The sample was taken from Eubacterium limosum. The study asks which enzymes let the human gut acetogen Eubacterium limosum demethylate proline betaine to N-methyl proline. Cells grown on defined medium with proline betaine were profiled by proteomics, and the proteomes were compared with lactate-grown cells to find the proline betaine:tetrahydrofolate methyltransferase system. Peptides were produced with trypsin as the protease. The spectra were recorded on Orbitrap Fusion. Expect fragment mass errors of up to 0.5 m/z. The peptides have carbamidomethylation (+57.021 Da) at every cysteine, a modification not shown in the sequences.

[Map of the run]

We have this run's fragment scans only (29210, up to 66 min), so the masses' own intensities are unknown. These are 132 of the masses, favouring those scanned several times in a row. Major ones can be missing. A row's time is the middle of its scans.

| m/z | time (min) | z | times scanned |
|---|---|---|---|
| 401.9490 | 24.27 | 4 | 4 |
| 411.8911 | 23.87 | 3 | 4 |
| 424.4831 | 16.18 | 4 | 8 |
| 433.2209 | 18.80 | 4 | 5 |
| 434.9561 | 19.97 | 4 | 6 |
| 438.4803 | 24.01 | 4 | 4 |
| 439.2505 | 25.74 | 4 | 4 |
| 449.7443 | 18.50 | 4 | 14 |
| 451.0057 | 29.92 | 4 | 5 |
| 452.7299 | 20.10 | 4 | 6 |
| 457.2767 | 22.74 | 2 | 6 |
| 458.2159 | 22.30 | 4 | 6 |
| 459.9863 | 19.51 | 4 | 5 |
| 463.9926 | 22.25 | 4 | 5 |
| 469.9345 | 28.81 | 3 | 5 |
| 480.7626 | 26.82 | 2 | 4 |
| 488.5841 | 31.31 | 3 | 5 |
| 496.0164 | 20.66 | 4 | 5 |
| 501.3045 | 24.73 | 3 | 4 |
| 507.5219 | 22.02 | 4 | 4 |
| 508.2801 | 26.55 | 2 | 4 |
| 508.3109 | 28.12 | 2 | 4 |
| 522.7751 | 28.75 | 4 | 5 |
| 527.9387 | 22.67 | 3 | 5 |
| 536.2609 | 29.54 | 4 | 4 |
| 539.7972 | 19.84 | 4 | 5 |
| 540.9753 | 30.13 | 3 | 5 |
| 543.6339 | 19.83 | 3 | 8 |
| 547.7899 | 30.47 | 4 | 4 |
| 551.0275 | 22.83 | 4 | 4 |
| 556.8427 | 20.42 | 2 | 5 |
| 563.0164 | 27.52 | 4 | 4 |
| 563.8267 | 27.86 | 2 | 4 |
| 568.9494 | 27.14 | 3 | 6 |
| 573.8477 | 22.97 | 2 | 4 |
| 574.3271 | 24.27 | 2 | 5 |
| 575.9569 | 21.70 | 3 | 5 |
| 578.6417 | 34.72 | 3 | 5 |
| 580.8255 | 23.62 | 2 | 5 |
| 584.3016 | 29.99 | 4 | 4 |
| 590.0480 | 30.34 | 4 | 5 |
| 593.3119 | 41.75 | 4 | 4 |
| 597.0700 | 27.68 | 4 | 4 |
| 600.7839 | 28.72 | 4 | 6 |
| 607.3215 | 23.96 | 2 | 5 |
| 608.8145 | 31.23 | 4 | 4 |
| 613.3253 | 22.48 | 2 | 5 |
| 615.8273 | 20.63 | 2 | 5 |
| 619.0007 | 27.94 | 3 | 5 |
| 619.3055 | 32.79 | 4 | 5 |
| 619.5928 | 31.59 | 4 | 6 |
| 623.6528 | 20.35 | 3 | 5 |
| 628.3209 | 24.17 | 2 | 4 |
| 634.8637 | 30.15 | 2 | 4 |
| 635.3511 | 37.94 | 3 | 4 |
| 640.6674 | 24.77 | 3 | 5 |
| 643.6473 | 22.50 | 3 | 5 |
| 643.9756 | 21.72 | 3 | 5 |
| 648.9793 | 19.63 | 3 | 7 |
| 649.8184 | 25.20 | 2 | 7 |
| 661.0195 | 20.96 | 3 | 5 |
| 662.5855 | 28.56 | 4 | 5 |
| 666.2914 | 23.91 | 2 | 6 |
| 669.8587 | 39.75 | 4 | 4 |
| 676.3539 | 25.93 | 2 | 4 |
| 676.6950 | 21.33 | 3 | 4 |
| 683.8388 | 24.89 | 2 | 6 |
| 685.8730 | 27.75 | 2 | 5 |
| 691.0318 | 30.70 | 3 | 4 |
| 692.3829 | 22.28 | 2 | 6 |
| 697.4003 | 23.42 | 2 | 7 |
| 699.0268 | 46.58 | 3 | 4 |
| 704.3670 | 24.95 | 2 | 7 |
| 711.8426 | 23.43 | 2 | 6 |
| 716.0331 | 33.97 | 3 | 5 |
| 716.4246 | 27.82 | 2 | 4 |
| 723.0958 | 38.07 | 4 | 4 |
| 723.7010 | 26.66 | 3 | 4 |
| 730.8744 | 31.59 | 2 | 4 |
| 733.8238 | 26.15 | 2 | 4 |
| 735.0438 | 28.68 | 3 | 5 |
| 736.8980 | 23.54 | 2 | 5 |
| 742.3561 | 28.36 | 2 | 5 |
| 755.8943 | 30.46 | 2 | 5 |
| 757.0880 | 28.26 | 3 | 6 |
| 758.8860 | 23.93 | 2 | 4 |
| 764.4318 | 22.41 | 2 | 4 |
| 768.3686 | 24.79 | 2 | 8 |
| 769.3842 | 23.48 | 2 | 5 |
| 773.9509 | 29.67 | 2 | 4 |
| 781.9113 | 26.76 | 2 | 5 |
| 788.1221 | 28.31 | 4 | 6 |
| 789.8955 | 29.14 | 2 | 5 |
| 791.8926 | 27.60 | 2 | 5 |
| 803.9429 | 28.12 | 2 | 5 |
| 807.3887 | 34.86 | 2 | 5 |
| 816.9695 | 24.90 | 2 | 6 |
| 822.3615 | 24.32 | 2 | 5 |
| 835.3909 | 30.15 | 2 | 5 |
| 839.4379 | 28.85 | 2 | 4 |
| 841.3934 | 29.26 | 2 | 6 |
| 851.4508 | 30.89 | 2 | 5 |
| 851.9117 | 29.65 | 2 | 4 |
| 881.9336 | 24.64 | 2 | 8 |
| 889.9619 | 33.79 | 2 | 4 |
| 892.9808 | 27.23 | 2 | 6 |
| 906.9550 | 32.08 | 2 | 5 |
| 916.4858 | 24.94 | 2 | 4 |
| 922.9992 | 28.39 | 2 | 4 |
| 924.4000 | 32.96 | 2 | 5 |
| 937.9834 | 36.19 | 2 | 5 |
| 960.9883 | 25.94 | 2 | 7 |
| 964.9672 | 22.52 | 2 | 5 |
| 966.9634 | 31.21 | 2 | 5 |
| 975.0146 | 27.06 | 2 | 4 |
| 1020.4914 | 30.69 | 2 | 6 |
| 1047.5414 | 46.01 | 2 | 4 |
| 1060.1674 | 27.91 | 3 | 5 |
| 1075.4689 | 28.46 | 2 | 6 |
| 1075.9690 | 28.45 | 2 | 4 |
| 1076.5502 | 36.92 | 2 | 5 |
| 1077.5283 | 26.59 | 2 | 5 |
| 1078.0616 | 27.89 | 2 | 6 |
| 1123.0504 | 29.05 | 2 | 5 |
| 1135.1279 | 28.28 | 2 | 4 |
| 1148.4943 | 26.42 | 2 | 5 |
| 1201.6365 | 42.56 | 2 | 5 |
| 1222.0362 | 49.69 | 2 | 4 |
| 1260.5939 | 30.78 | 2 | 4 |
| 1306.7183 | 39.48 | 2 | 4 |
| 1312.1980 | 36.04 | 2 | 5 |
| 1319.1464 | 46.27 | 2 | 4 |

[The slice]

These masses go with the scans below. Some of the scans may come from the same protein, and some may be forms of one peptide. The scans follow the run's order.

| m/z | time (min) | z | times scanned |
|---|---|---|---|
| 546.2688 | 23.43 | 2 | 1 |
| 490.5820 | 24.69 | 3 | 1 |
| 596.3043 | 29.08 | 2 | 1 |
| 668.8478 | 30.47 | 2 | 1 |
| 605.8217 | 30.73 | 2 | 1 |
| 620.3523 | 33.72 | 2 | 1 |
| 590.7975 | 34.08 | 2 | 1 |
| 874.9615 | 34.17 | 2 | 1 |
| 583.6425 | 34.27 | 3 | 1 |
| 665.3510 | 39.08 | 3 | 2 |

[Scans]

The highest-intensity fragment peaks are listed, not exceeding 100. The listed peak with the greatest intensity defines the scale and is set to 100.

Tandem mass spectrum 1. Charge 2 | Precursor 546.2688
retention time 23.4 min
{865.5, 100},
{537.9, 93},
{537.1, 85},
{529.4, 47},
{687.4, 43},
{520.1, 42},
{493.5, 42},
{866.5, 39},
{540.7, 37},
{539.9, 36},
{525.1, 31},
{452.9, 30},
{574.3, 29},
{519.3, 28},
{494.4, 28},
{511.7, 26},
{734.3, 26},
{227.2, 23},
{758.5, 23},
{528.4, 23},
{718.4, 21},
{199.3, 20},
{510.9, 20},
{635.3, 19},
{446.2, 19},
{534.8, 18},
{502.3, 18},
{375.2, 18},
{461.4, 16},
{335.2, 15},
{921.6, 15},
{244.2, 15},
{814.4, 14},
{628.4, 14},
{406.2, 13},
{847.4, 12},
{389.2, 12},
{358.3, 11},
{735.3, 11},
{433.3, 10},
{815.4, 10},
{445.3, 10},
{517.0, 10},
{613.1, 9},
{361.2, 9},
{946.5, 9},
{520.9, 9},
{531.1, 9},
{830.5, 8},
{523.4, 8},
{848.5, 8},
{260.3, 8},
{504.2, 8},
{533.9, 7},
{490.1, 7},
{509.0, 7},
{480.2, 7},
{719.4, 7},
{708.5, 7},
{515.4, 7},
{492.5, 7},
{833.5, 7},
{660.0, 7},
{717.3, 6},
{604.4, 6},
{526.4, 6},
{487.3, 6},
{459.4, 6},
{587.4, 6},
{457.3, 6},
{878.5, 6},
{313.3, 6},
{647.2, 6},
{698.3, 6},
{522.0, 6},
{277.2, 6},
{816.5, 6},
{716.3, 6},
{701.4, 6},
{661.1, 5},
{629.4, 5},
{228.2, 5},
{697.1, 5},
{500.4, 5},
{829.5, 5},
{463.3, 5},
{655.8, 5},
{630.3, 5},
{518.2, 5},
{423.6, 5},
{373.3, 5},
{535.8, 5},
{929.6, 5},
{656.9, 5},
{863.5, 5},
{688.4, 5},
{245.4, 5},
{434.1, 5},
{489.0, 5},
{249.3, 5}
Best candidate: ILMVDDEEK (99%)
Source protein: Stage 0 sporulation protein A homolog (B2M23_17170, A0AAC9QW51)
Fragment matches: {"199.3": "a2", "227.2": "b2", "358.3": "b3", "433.3": "y7++", "457.3": "b4", "502.3": "y4-H2O", "520.1": "y4", "537.1": "precursor-H2O++", "635.3": "y5", "687.4": "b6", "688.4": "b6 iso1", "716.3": "y6-H2O", "717.3": "y6-NH3", "734.3": "y6", "735.3": "y6 iso1", "847.4": "y7-H2O", "865.5": "y7", "866.5": "y7 iso1"}

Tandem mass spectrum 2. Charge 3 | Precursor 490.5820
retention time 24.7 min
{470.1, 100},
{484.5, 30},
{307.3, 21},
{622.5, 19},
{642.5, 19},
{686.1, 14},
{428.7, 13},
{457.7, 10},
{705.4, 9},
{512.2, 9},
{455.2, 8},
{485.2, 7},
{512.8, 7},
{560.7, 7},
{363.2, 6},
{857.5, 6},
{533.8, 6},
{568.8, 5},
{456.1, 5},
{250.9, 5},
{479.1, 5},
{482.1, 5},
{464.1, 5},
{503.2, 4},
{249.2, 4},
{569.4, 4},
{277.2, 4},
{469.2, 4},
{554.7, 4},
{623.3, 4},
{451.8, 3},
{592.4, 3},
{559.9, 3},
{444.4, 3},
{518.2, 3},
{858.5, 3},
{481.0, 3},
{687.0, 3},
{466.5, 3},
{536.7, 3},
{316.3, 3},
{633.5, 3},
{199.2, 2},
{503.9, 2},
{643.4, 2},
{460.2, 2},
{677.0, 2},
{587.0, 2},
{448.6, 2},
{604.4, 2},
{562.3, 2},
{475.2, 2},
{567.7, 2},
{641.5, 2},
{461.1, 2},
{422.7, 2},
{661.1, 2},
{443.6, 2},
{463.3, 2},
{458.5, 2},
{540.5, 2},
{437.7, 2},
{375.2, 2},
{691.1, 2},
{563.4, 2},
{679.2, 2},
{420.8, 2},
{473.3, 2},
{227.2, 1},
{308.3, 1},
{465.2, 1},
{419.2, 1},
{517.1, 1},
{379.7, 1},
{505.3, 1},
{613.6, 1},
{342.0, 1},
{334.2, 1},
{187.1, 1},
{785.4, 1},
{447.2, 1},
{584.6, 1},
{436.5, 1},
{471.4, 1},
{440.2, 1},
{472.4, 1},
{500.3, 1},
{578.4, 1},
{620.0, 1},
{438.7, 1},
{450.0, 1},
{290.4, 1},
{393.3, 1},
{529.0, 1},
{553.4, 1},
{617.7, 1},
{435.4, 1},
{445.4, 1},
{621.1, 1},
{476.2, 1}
Best candidate: VSFIHTGDLHMGR (99%)
Source protein: DNA repair exonuclease (PTZ04_11285, A0ABT5UPH1)
Fragment matches: {"307.3": "y5++", "363.2": "y3", "428.7": "y11+++", "457.7": "y12+++", "484.5": "precursor-H2O+++", "512.2": "y9++", "568.8": "y10++", "642.5": "y11++", "686.1": "y12++", "857.5": "b8", "858.5": "b8 iso1"}

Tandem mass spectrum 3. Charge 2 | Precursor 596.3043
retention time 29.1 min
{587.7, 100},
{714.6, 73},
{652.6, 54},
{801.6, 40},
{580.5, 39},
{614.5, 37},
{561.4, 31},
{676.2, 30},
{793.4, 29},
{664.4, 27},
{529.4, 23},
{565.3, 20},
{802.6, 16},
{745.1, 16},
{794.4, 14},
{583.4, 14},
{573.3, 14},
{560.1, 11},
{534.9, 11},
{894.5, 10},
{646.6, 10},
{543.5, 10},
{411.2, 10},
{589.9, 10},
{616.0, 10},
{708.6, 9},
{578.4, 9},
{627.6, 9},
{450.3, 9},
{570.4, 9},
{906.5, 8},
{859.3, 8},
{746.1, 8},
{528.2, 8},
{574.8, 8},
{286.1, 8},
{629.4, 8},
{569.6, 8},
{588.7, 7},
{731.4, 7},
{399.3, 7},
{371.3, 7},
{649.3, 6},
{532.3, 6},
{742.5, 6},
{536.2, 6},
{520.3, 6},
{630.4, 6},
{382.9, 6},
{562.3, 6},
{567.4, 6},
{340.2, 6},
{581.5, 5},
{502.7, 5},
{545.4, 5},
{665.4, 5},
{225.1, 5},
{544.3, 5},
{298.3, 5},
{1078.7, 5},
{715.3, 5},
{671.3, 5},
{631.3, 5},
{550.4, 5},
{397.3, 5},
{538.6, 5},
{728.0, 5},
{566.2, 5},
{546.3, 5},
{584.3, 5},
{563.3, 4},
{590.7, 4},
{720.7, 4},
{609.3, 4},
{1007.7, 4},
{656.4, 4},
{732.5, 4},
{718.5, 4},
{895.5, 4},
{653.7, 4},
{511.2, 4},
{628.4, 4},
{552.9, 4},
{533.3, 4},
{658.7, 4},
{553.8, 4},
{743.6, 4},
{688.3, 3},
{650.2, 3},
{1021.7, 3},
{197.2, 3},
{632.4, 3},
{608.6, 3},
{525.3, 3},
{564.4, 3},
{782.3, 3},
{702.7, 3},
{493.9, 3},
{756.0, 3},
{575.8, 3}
Best candidate: IGDLEVDFAGR (99%)
Source protein: Stage 0 sporulation protein A homolog (B2M23_17170, A0AAC9QW51)
Fragment matches: {"371.3": "a4", "399.3": "b4", "450.3": "y4", "528.2": "b5", "565.3": "y5", "566.2": "y5 iso1", "587.7": "precursor-H2O++", "609.3": "b6-H2O", "627.6": "b6", "628.4": "b6 iso1", "664.4": "y6", "665.4": "y6 iso1", "742.5": "b7", "743.6": "b7 iso1", "793.4": "y7", "794.4": "y7 iso1", "906.5": "y8"}

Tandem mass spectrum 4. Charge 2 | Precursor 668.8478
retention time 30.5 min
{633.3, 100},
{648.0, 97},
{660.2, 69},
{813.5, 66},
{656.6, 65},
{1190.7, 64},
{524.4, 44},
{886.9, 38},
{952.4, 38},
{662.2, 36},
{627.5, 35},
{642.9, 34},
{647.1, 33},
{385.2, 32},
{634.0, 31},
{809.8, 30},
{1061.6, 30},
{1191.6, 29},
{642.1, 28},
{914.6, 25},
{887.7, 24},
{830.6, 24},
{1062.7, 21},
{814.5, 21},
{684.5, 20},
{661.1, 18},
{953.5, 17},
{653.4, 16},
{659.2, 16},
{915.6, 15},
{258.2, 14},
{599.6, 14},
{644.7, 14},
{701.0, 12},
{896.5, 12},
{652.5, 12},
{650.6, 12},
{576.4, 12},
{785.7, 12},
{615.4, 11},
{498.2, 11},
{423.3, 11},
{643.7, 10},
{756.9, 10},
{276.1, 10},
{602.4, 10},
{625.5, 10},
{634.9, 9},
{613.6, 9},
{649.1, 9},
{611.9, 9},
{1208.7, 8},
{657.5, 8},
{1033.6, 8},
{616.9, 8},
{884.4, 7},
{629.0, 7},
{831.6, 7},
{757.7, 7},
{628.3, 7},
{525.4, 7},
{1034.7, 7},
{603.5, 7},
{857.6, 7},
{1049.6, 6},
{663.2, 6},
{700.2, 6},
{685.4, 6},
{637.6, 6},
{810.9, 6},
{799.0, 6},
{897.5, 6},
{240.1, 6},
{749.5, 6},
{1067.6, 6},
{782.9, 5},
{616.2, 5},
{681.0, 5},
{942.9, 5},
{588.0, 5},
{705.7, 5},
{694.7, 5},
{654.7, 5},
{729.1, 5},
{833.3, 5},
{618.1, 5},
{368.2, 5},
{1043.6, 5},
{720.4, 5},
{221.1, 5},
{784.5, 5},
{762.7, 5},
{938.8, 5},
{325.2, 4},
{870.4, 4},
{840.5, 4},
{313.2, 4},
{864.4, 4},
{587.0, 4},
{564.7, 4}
Best candidate: RLDLWETFEK (99%)
Source protein: DNA repair exonuclease (PTZ04_11285, A0ABT5UPH1)
Fragment matches: {"258.2": "y2-H2O", "276.1": "y2", "368.2": "b3-NH3", "385.2": "b3", "423.3": "y3", "524.4": "y4", "525.4": "y4 iso1", "653.4": "y5", "660.2": "precursor-H2O++", "684.5": "b5", "685.4": "b5 iso1", "813.5": "b6", "814.5": "b6 iso1", "896.5": "b7-H2O", "914.6": "b7", "915.6": "b7 iso1", "952.4": "y7", "953.5": "y7 iso1", "1033.6": "a8", "1043.6": "b8-H2O", "1049.6": "y8-H2O", "1061.6": "b8", "1062.7": "b8 iso1", "1067.6": "y8", "1190.7": "b9", "1191.6": "b9 iso1"}

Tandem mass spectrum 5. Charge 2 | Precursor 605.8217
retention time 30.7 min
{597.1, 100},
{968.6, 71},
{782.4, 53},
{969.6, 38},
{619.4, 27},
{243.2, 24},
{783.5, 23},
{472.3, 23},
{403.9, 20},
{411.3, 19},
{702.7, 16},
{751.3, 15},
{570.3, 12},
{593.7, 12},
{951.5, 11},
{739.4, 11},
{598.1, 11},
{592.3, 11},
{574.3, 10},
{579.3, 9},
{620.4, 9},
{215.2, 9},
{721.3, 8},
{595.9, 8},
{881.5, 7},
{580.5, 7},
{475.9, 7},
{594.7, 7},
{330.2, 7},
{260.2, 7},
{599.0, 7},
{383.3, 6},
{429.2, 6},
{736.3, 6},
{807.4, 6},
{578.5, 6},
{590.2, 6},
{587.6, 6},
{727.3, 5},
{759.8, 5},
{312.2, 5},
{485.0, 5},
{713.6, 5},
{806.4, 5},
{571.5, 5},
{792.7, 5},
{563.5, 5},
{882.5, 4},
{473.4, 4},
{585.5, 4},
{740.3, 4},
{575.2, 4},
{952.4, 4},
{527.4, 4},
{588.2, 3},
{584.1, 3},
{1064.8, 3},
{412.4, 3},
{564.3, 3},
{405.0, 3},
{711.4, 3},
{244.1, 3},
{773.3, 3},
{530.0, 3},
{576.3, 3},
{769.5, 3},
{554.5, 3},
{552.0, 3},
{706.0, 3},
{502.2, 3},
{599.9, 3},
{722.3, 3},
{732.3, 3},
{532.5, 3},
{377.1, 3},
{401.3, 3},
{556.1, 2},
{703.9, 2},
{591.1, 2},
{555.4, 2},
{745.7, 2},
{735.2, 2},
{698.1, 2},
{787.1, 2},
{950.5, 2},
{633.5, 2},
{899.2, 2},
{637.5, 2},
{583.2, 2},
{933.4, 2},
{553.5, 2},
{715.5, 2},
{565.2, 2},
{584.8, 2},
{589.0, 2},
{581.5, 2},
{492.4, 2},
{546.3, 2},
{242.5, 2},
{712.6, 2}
Best candidate: LESVYFPDLK (99%)
Source protein: DNA repair exonuclease (PTZ04_11285, A0ABT5UPH1)
Fragment matches: {"215.2": "a2", "243.2": "b2", "260.2": "y2", "312.2": "b3-H2O", "330.2": "b3", "401.3": "a4", "411.3": "b4-H2O", "412.4": "b4-H2O iso1", "429.2": "b4", "472.3": "y4", "473.4": "y4 iso1", "574.3": "b5-H2O", "575.2": "b5-H2O iso1", "592.3": "b5", "597.1": "precursor-H2O++", "619.4": "y5", "620.4": "y5 iso1", "721.3": "b6-H2O", "722.3": "b6-H2O iso1", "739.4": "b6", "740.3": "b6 iso1", "782.4": "y6", "783.5": "y6 iso1", "881.5": "y7", "882.5": "y7 iso1", "933.4": "b8-H2O", "950.5": "y8-H2O", "951.5": "b8", "952.4": "b8 iso1", "968.6": "y8", "969.6": "y8 iso1"}

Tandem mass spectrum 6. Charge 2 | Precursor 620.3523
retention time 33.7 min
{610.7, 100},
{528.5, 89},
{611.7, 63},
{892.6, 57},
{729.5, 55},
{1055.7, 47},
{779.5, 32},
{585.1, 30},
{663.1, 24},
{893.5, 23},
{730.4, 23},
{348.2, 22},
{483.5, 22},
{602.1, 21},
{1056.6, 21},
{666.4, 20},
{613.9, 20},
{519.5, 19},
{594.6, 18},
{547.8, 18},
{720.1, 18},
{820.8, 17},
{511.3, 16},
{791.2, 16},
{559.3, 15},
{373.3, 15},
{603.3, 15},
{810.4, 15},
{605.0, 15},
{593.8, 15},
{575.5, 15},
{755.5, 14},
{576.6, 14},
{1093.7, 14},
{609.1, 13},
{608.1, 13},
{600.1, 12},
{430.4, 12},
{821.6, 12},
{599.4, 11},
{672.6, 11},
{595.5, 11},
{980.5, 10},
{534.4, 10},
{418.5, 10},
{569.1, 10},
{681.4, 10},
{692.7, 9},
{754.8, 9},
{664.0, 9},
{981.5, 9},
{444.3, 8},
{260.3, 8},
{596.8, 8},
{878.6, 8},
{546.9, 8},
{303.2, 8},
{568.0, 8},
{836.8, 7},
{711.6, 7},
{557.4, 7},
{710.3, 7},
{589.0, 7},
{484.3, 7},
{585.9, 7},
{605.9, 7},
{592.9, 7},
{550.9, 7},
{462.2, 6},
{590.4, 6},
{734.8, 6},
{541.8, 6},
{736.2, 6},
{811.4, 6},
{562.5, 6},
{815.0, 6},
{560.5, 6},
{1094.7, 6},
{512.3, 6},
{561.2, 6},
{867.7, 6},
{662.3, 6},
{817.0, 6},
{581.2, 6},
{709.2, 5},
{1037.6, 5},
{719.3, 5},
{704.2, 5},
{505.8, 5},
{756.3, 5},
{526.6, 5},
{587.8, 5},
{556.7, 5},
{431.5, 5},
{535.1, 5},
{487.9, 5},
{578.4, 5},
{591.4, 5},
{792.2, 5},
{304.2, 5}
Best candidate: ALYYGLEGILK (99%)
Source protein: DNA repair exonuclease (PTZ04_11285, A0ABT5UPH1)
Fragment matches: {"260.3": "y2", "348.2": "b3", "373.3": "y3", "430.4": "y4", "431.5": "y4 iso1", "511.3": "b4", "512.3": "b4 iso1", "528.5": "y9++", "559.3": "y5", "560.5": "y5 iso1", "585.1": "y10++", "681.4": "b6", "729.5": "y7", "730.4": "y7 iso1", "810.4": "b7", "811.4": "b7 iso1", "892.6": "y8", "893.5": "y8 iso1", "980.5": "b9", "1037.6": "y9-H2O", "1055.7": "y9", "1056.6": "y9 iso1", "1093.7": "b10", "1094.7": "b10 iso1"}

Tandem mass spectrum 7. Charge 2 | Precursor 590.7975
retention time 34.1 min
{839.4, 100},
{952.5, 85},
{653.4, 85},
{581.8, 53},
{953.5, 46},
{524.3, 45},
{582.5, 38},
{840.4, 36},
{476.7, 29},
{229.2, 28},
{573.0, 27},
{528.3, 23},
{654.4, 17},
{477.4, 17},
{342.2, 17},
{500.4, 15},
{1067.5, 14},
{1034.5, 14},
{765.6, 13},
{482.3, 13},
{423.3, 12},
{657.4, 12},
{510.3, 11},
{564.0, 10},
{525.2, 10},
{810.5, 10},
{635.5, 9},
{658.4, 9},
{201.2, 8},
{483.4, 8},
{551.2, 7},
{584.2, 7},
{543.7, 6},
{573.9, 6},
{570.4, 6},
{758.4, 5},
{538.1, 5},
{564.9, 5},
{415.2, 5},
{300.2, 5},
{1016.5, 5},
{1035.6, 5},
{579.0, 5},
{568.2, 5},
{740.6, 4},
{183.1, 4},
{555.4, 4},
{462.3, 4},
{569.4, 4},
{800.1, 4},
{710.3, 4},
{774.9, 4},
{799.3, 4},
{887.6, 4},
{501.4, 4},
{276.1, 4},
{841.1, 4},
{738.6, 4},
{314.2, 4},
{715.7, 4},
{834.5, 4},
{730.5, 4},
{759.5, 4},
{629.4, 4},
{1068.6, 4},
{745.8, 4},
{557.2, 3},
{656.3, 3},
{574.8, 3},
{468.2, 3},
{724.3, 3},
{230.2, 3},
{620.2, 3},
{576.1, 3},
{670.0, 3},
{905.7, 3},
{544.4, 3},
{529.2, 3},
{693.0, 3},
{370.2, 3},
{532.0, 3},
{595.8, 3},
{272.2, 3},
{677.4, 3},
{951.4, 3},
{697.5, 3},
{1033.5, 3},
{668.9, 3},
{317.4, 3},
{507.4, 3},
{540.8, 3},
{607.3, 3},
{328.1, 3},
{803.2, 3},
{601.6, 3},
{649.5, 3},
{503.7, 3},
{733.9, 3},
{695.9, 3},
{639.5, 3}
Relative to scan 4, the neutral mass is about 156.10 Da lighter. Shared peaks include that scan's y2, y3, y4, y5, y7 and y8. Moved by the same mass: scan 4's b3 to 229.2 (b2 here), b5 to 528.3 (b4 here), b6 to 657.4 (b5 here), b7 to 758.4 (b6 here), b9 to 1034.5 (b8 here).
Best candidate: LDLWETFEK (99%)
Source protein: DNA repair exonuclease (PTZ04_11285, A0ABT5UPH1)
Fragment matches: {"201.2": "a2", "229.2": "b2", "276.1": "y2", "314.2": "a3", "342.2": "b3", "423.3": "y3", "476.7": "y7++", "510.3": "b4-H2O", "524.3": "y4", "525.2": "y4 iso1", "528.3": "b4", "529.2": "b4 iso1", "581.8": "precursor-H2O++", "629.4": "a5", "653.4": "y5", "654.4": "y5 iso1", "657.4": "b5", "758.4": "b6", "839.4": "y6", "840.4": "y6 iso1", "952.5": "y7", "953.5": "y7 iso1", "1016.5": "b8-H2O", "1034.5": "b8", "1035.6": "b8 iso1", "1067.5": "y8", "1068.6": "y8 iso1"}

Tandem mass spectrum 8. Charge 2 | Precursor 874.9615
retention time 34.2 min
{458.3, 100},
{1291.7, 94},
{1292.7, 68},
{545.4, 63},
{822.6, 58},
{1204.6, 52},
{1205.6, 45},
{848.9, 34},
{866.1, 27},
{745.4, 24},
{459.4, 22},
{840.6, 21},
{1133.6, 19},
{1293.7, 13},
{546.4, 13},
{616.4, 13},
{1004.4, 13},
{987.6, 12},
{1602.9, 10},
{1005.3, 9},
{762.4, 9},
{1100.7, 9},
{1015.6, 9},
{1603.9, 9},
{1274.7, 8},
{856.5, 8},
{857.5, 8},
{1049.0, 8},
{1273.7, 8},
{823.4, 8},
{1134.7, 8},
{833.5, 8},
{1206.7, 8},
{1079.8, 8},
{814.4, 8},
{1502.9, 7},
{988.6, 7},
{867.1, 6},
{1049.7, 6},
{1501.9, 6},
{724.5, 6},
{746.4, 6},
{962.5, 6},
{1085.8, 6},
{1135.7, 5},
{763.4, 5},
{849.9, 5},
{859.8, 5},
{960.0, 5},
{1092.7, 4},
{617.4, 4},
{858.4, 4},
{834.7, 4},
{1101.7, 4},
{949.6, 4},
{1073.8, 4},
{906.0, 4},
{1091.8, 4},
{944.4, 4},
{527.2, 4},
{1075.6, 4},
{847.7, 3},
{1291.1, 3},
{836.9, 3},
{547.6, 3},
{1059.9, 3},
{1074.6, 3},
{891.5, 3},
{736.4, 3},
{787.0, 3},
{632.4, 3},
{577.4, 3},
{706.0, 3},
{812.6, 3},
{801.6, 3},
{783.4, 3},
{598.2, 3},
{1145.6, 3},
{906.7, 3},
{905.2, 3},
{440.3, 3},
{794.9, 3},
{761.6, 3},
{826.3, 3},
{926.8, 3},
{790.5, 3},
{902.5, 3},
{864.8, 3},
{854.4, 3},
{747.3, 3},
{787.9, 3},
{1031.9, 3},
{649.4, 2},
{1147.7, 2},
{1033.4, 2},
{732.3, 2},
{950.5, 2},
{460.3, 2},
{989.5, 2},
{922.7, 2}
Best candidate: FIQEMLLEEASPITK (99%)
Source protein: DNA repair exonuclease (PTZ04_11285, A0ABT5UPH1)
Fragment matches: {"440.3": "y4-H2O", "458.3": "y4", "459.4": "y4 iso1", "545.4": "y5", "546.4": "y5 iso1", "616.4": "y6", "617.4": "y6 iso1", "632.4": "b5-NH3", "649.4": "b5", "745.4": "b6-NH3 or y7", "762.4": "b6", "763.4": "b6 iso1", "856.5": "y8-H2O", "866.1": "precursor-H2O++", "987.6": "y9", "988.6": "y9 iso1", "1004.4": "b8", "1005.3": "b8 iso1", "1100.7": "y10", "1101.7": "y10 iso1", "1133.6": "b9", "1134.7": "b9 iso1", "1204.6": "b10", "1205.6": "b10 iso1", "1273.7": "b11-H2O", "1274.7": "b11-NH3", "1291.7": "b11", "1292.7": "b11 iso1", "1501.9": "b13", "1602.9": "b14", "1603.9": "b14 iso1"}

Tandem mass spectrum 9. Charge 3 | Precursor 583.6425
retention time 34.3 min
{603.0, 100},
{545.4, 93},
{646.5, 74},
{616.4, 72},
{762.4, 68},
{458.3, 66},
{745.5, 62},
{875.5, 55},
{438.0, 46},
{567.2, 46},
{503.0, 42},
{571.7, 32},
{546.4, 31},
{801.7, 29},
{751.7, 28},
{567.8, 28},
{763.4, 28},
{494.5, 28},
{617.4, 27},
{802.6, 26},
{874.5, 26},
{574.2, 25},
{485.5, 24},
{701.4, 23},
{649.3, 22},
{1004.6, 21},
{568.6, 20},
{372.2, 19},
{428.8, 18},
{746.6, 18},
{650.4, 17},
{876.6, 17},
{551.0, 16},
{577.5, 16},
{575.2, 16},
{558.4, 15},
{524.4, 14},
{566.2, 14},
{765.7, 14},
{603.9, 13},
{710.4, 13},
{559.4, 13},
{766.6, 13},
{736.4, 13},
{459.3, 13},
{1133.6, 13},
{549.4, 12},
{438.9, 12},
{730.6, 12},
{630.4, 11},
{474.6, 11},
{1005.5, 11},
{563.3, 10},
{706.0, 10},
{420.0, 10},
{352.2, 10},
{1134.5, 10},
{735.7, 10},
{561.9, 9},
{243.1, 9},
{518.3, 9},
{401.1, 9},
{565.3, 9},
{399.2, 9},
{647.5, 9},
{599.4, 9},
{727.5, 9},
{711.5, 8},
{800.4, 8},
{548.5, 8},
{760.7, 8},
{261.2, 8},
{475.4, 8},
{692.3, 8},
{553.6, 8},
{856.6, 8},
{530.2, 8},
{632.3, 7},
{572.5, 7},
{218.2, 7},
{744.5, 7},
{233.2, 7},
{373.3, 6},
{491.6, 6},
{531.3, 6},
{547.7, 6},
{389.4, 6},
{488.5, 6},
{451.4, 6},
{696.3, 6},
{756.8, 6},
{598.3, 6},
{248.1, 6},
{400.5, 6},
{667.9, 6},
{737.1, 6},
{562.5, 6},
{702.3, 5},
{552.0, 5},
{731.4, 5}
The same neutral mass as scan 8, in a different charge state and at about the same time. The peaks in common include that scan's b5, b6, b8, b9, y4, y5 and y6.
Best candidate: FIQEMLLEEASPITK (99%)
Source protein: DNA repair exonuclease (PTZ04_11285, A0ABT5UPH1)
Fragment matches: {"233.2": "a2", "243.1": "b2-H2O", "248.1": "y2", "261.2": "b2", "372.2": "b3-NH3", "438.0": "y8++", "458.3": "y4", "459.3": "y4 iso1", "494.5": "y9++", "503.0": "b8++", "518.3": "b4", "545.4": "y5", "546.4": "y5 iso1", "551.0": "y10++", "558.4": "b9-H2O++", "567.2": "b9++", "598.3": "y6-H2O", "599.4": "y6-NH3", "603.0": "b10++", "616.4": "y6", "617.4": "y6 iso1", "632.3": "b5-NH3", "646.5": "b11++", "649.3": "b5", "744.5": "b6-H2O", "745.5": "y7", "746.6": "y7 iso1", "751.7": "b13++", "762.4": "b6", "763.4": "b6 iso1", "856.6": "y8-H2O", "874.5": "y8", "875.5": "b7", "876.6": "b7 iso1", "1004.6": "b8", "1005.5": "b8 iso1", "1133.6": "b9", "1134.5": "b9 iso1"}

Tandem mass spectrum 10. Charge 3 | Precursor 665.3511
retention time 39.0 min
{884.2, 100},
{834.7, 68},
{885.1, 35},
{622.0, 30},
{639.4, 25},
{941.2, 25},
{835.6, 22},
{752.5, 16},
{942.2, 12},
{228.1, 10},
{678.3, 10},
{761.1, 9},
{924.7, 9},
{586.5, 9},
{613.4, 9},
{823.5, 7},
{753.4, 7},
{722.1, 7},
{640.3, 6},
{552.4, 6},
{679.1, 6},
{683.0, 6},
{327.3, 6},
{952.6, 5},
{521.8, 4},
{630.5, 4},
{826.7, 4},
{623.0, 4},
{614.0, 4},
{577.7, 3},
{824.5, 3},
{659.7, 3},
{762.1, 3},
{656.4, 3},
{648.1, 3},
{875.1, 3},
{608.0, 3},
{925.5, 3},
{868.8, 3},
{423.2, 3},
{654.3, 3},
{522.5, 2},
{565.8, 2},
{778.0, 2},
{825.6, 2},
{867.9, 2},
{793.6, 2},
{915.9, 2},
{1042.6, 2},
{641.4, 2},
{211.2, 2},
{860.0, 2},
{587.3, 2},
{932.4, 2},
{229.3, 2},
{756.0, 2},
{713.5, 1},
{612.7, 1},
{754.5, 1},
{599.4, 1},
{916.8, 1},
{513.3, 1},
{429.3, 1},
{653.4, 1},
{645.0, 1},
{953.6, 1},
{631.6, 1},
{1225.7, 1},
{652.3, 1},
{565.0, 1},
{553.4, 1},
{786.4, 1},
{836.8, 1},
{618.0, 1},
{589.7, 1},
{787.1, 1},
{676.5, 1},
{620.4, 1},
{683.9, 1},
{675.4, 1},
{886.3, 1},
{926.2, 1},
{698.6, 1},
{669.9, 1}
Best candidate: INVFRPWEEALSEYLK (99%)
Source protein: dTDP-4-dehydrorhamnose reductase (B2M23_07215, A0AAC9QTI0)
Fragment matches: {"228.1": "b2", "327.3": "b3", "423.2": "y3", "521.8": "b8++", "552.4": "y4", "553.4": "y4 iso1", "586.5": "b9++", "613.4": "b5-NH3 or b10-NH3++", "622.0": "b10++", "630.5": "b5", "631.6": "b5 iso1", "639.4": "y5", "640.3": "y5 iso1", "678.3": "b11++", "683.0": "y11++", "722.1": "b12++", "752.5": "y6", "753.4": "y6 iso1", "761.1": "y12++", "823.5": "y7", "824.5": "y7 iso1", "834.7": "y13++", "867.9": "b14++", "875.1": "y14-H2O++", "884.2": "y14++", "924.7": "b15++", "941.2": "y15++", "952.6": "y8", "953.6": "y8 iso1", "1042.6": "b8"}

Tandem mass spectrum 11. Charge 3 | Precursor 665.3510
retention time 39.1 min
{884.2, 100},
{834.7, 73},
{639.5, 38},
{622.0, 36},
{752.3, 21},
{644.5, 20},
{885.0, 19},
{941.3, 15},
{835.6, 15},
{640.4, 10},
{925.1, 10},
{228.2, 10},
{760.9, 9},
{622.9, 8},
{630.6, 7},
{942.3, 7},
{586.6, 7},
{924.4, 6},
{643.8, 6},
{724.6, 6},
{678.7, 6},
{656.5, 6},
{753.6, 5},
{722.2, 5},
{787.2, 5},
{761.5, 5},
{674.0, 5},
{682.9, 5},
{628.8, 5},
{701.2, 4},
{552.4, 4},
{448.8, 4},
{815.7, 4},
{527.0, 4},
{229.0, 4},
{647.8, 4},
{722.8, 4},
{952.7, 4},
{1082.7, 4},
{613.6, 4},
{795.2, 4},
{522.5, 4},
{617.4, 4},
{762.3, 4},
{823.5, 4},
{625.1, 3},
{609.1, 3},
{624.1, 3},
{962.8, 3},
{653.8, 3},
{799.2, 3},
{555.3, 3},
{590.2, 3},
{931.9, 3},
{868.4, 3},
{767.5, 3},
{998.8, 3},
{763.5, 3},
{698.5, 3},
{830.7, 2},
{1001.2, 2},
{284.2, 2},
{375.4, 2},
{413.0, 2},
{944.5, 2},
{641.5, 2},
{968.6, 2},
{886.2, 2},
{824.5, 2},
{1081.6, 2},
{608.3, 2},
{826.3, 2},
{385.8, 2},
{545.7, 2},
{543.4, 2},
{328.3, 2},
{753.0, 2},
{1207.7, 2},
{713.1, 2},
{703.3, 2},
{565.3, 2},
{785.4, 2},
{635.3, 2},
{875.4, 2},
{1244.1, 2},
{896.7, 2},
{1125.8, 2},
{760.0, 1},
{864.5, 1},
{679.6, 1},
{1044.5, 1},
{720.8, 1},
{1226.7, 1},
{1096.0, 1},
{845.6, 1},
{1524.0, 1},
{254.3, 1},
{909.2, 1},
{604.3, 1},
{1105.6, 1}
Same precursor as scan 10 and at about the same time. Shared peaks include scan 10's y5, y7, y8, y11++, y12++, y13++, y14++ and y15++.
Best candidate: INVFRPWEEALSEYLK (99%)
Source protein: dTDP-4-dehydrorhamnose reductase (B2M23_07215, A0AAC9QTI0)
Fragment matches: {"228.2": "b2", "552.4": "y4", "586.6": "b9++", "622.0": "b10++", "630.6": "b5", "639.5": "y5", "640.4": "y5 iso1", "678.7": "b11++", "682.9": "y11++", "722.2": "b12++", "760.9": "y12++", "823.5": "y7", "824.5": "y7 iso1", "834.7": "y13++", "884.2": "y14++", "941.3": "y15++", "952.7": "y8", "1081.6": "y9"}

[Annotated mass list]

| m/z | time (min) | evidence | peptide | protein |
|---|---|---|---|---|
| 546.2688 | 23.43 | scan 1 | ILMVDDEEK | Stage 0 sporulation protein A homolog (A0AAC9QW51) |
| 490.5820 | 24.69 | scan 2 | VSFIHTGDLHMGR | DNA repair exonuclease (A0ABT5UPH1) |
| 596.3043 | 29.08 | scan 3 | IGDLEVDFAGR | Stage 0 sporulation protein A homolog (A0AAC9QW51) |
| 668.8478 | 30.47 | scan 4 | RLDLWETFEK | DNA repair exonuclease (A0ABT5UPH1) |
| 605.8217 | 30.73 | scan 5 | LESVYFPDLK | DNA repair exonuclease (A0ABT5UPH1) |
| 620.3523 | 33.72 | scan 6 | ALYYGLEGILK | DNA repair exonuclease (A0ABT5UPH1) |
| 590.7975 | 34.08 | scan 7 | LDLWETFEK | DNA repair exonuclease (A0ABT5UPH1) |
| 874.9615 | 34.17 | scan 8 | FIQEMLLEEASPITK | DNA repair exonuclease (A0ABT5UPH1) |
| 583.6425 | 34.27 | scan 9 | FIQEMLLEEASPITK | DNA repair exonuclease (A0ABT5UPH1) |
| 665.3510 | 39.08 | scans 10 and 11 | INVFRPWEEALSEYLK | dTDP-4-dehydrorhamnose reductase (A0AAC9QTI0) |

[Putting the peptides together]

- Scans 1 and 3: 2 peptides of Stage 0 sporulation protein A homolog (B2M23_17170, A0AAC9QW51). These scans cover residues 4-12 and 131-141 of its 222 residues.
- Scans 2, 4, 5, 6, 7, 8 and 9: 6 peptides of DNA repair exonuclease (PTZ04_11285, A0ABT5UPH1). These scans cover residues 3-15, 31-40, 118-127, 332-346 and 348-358 of its 363 residues.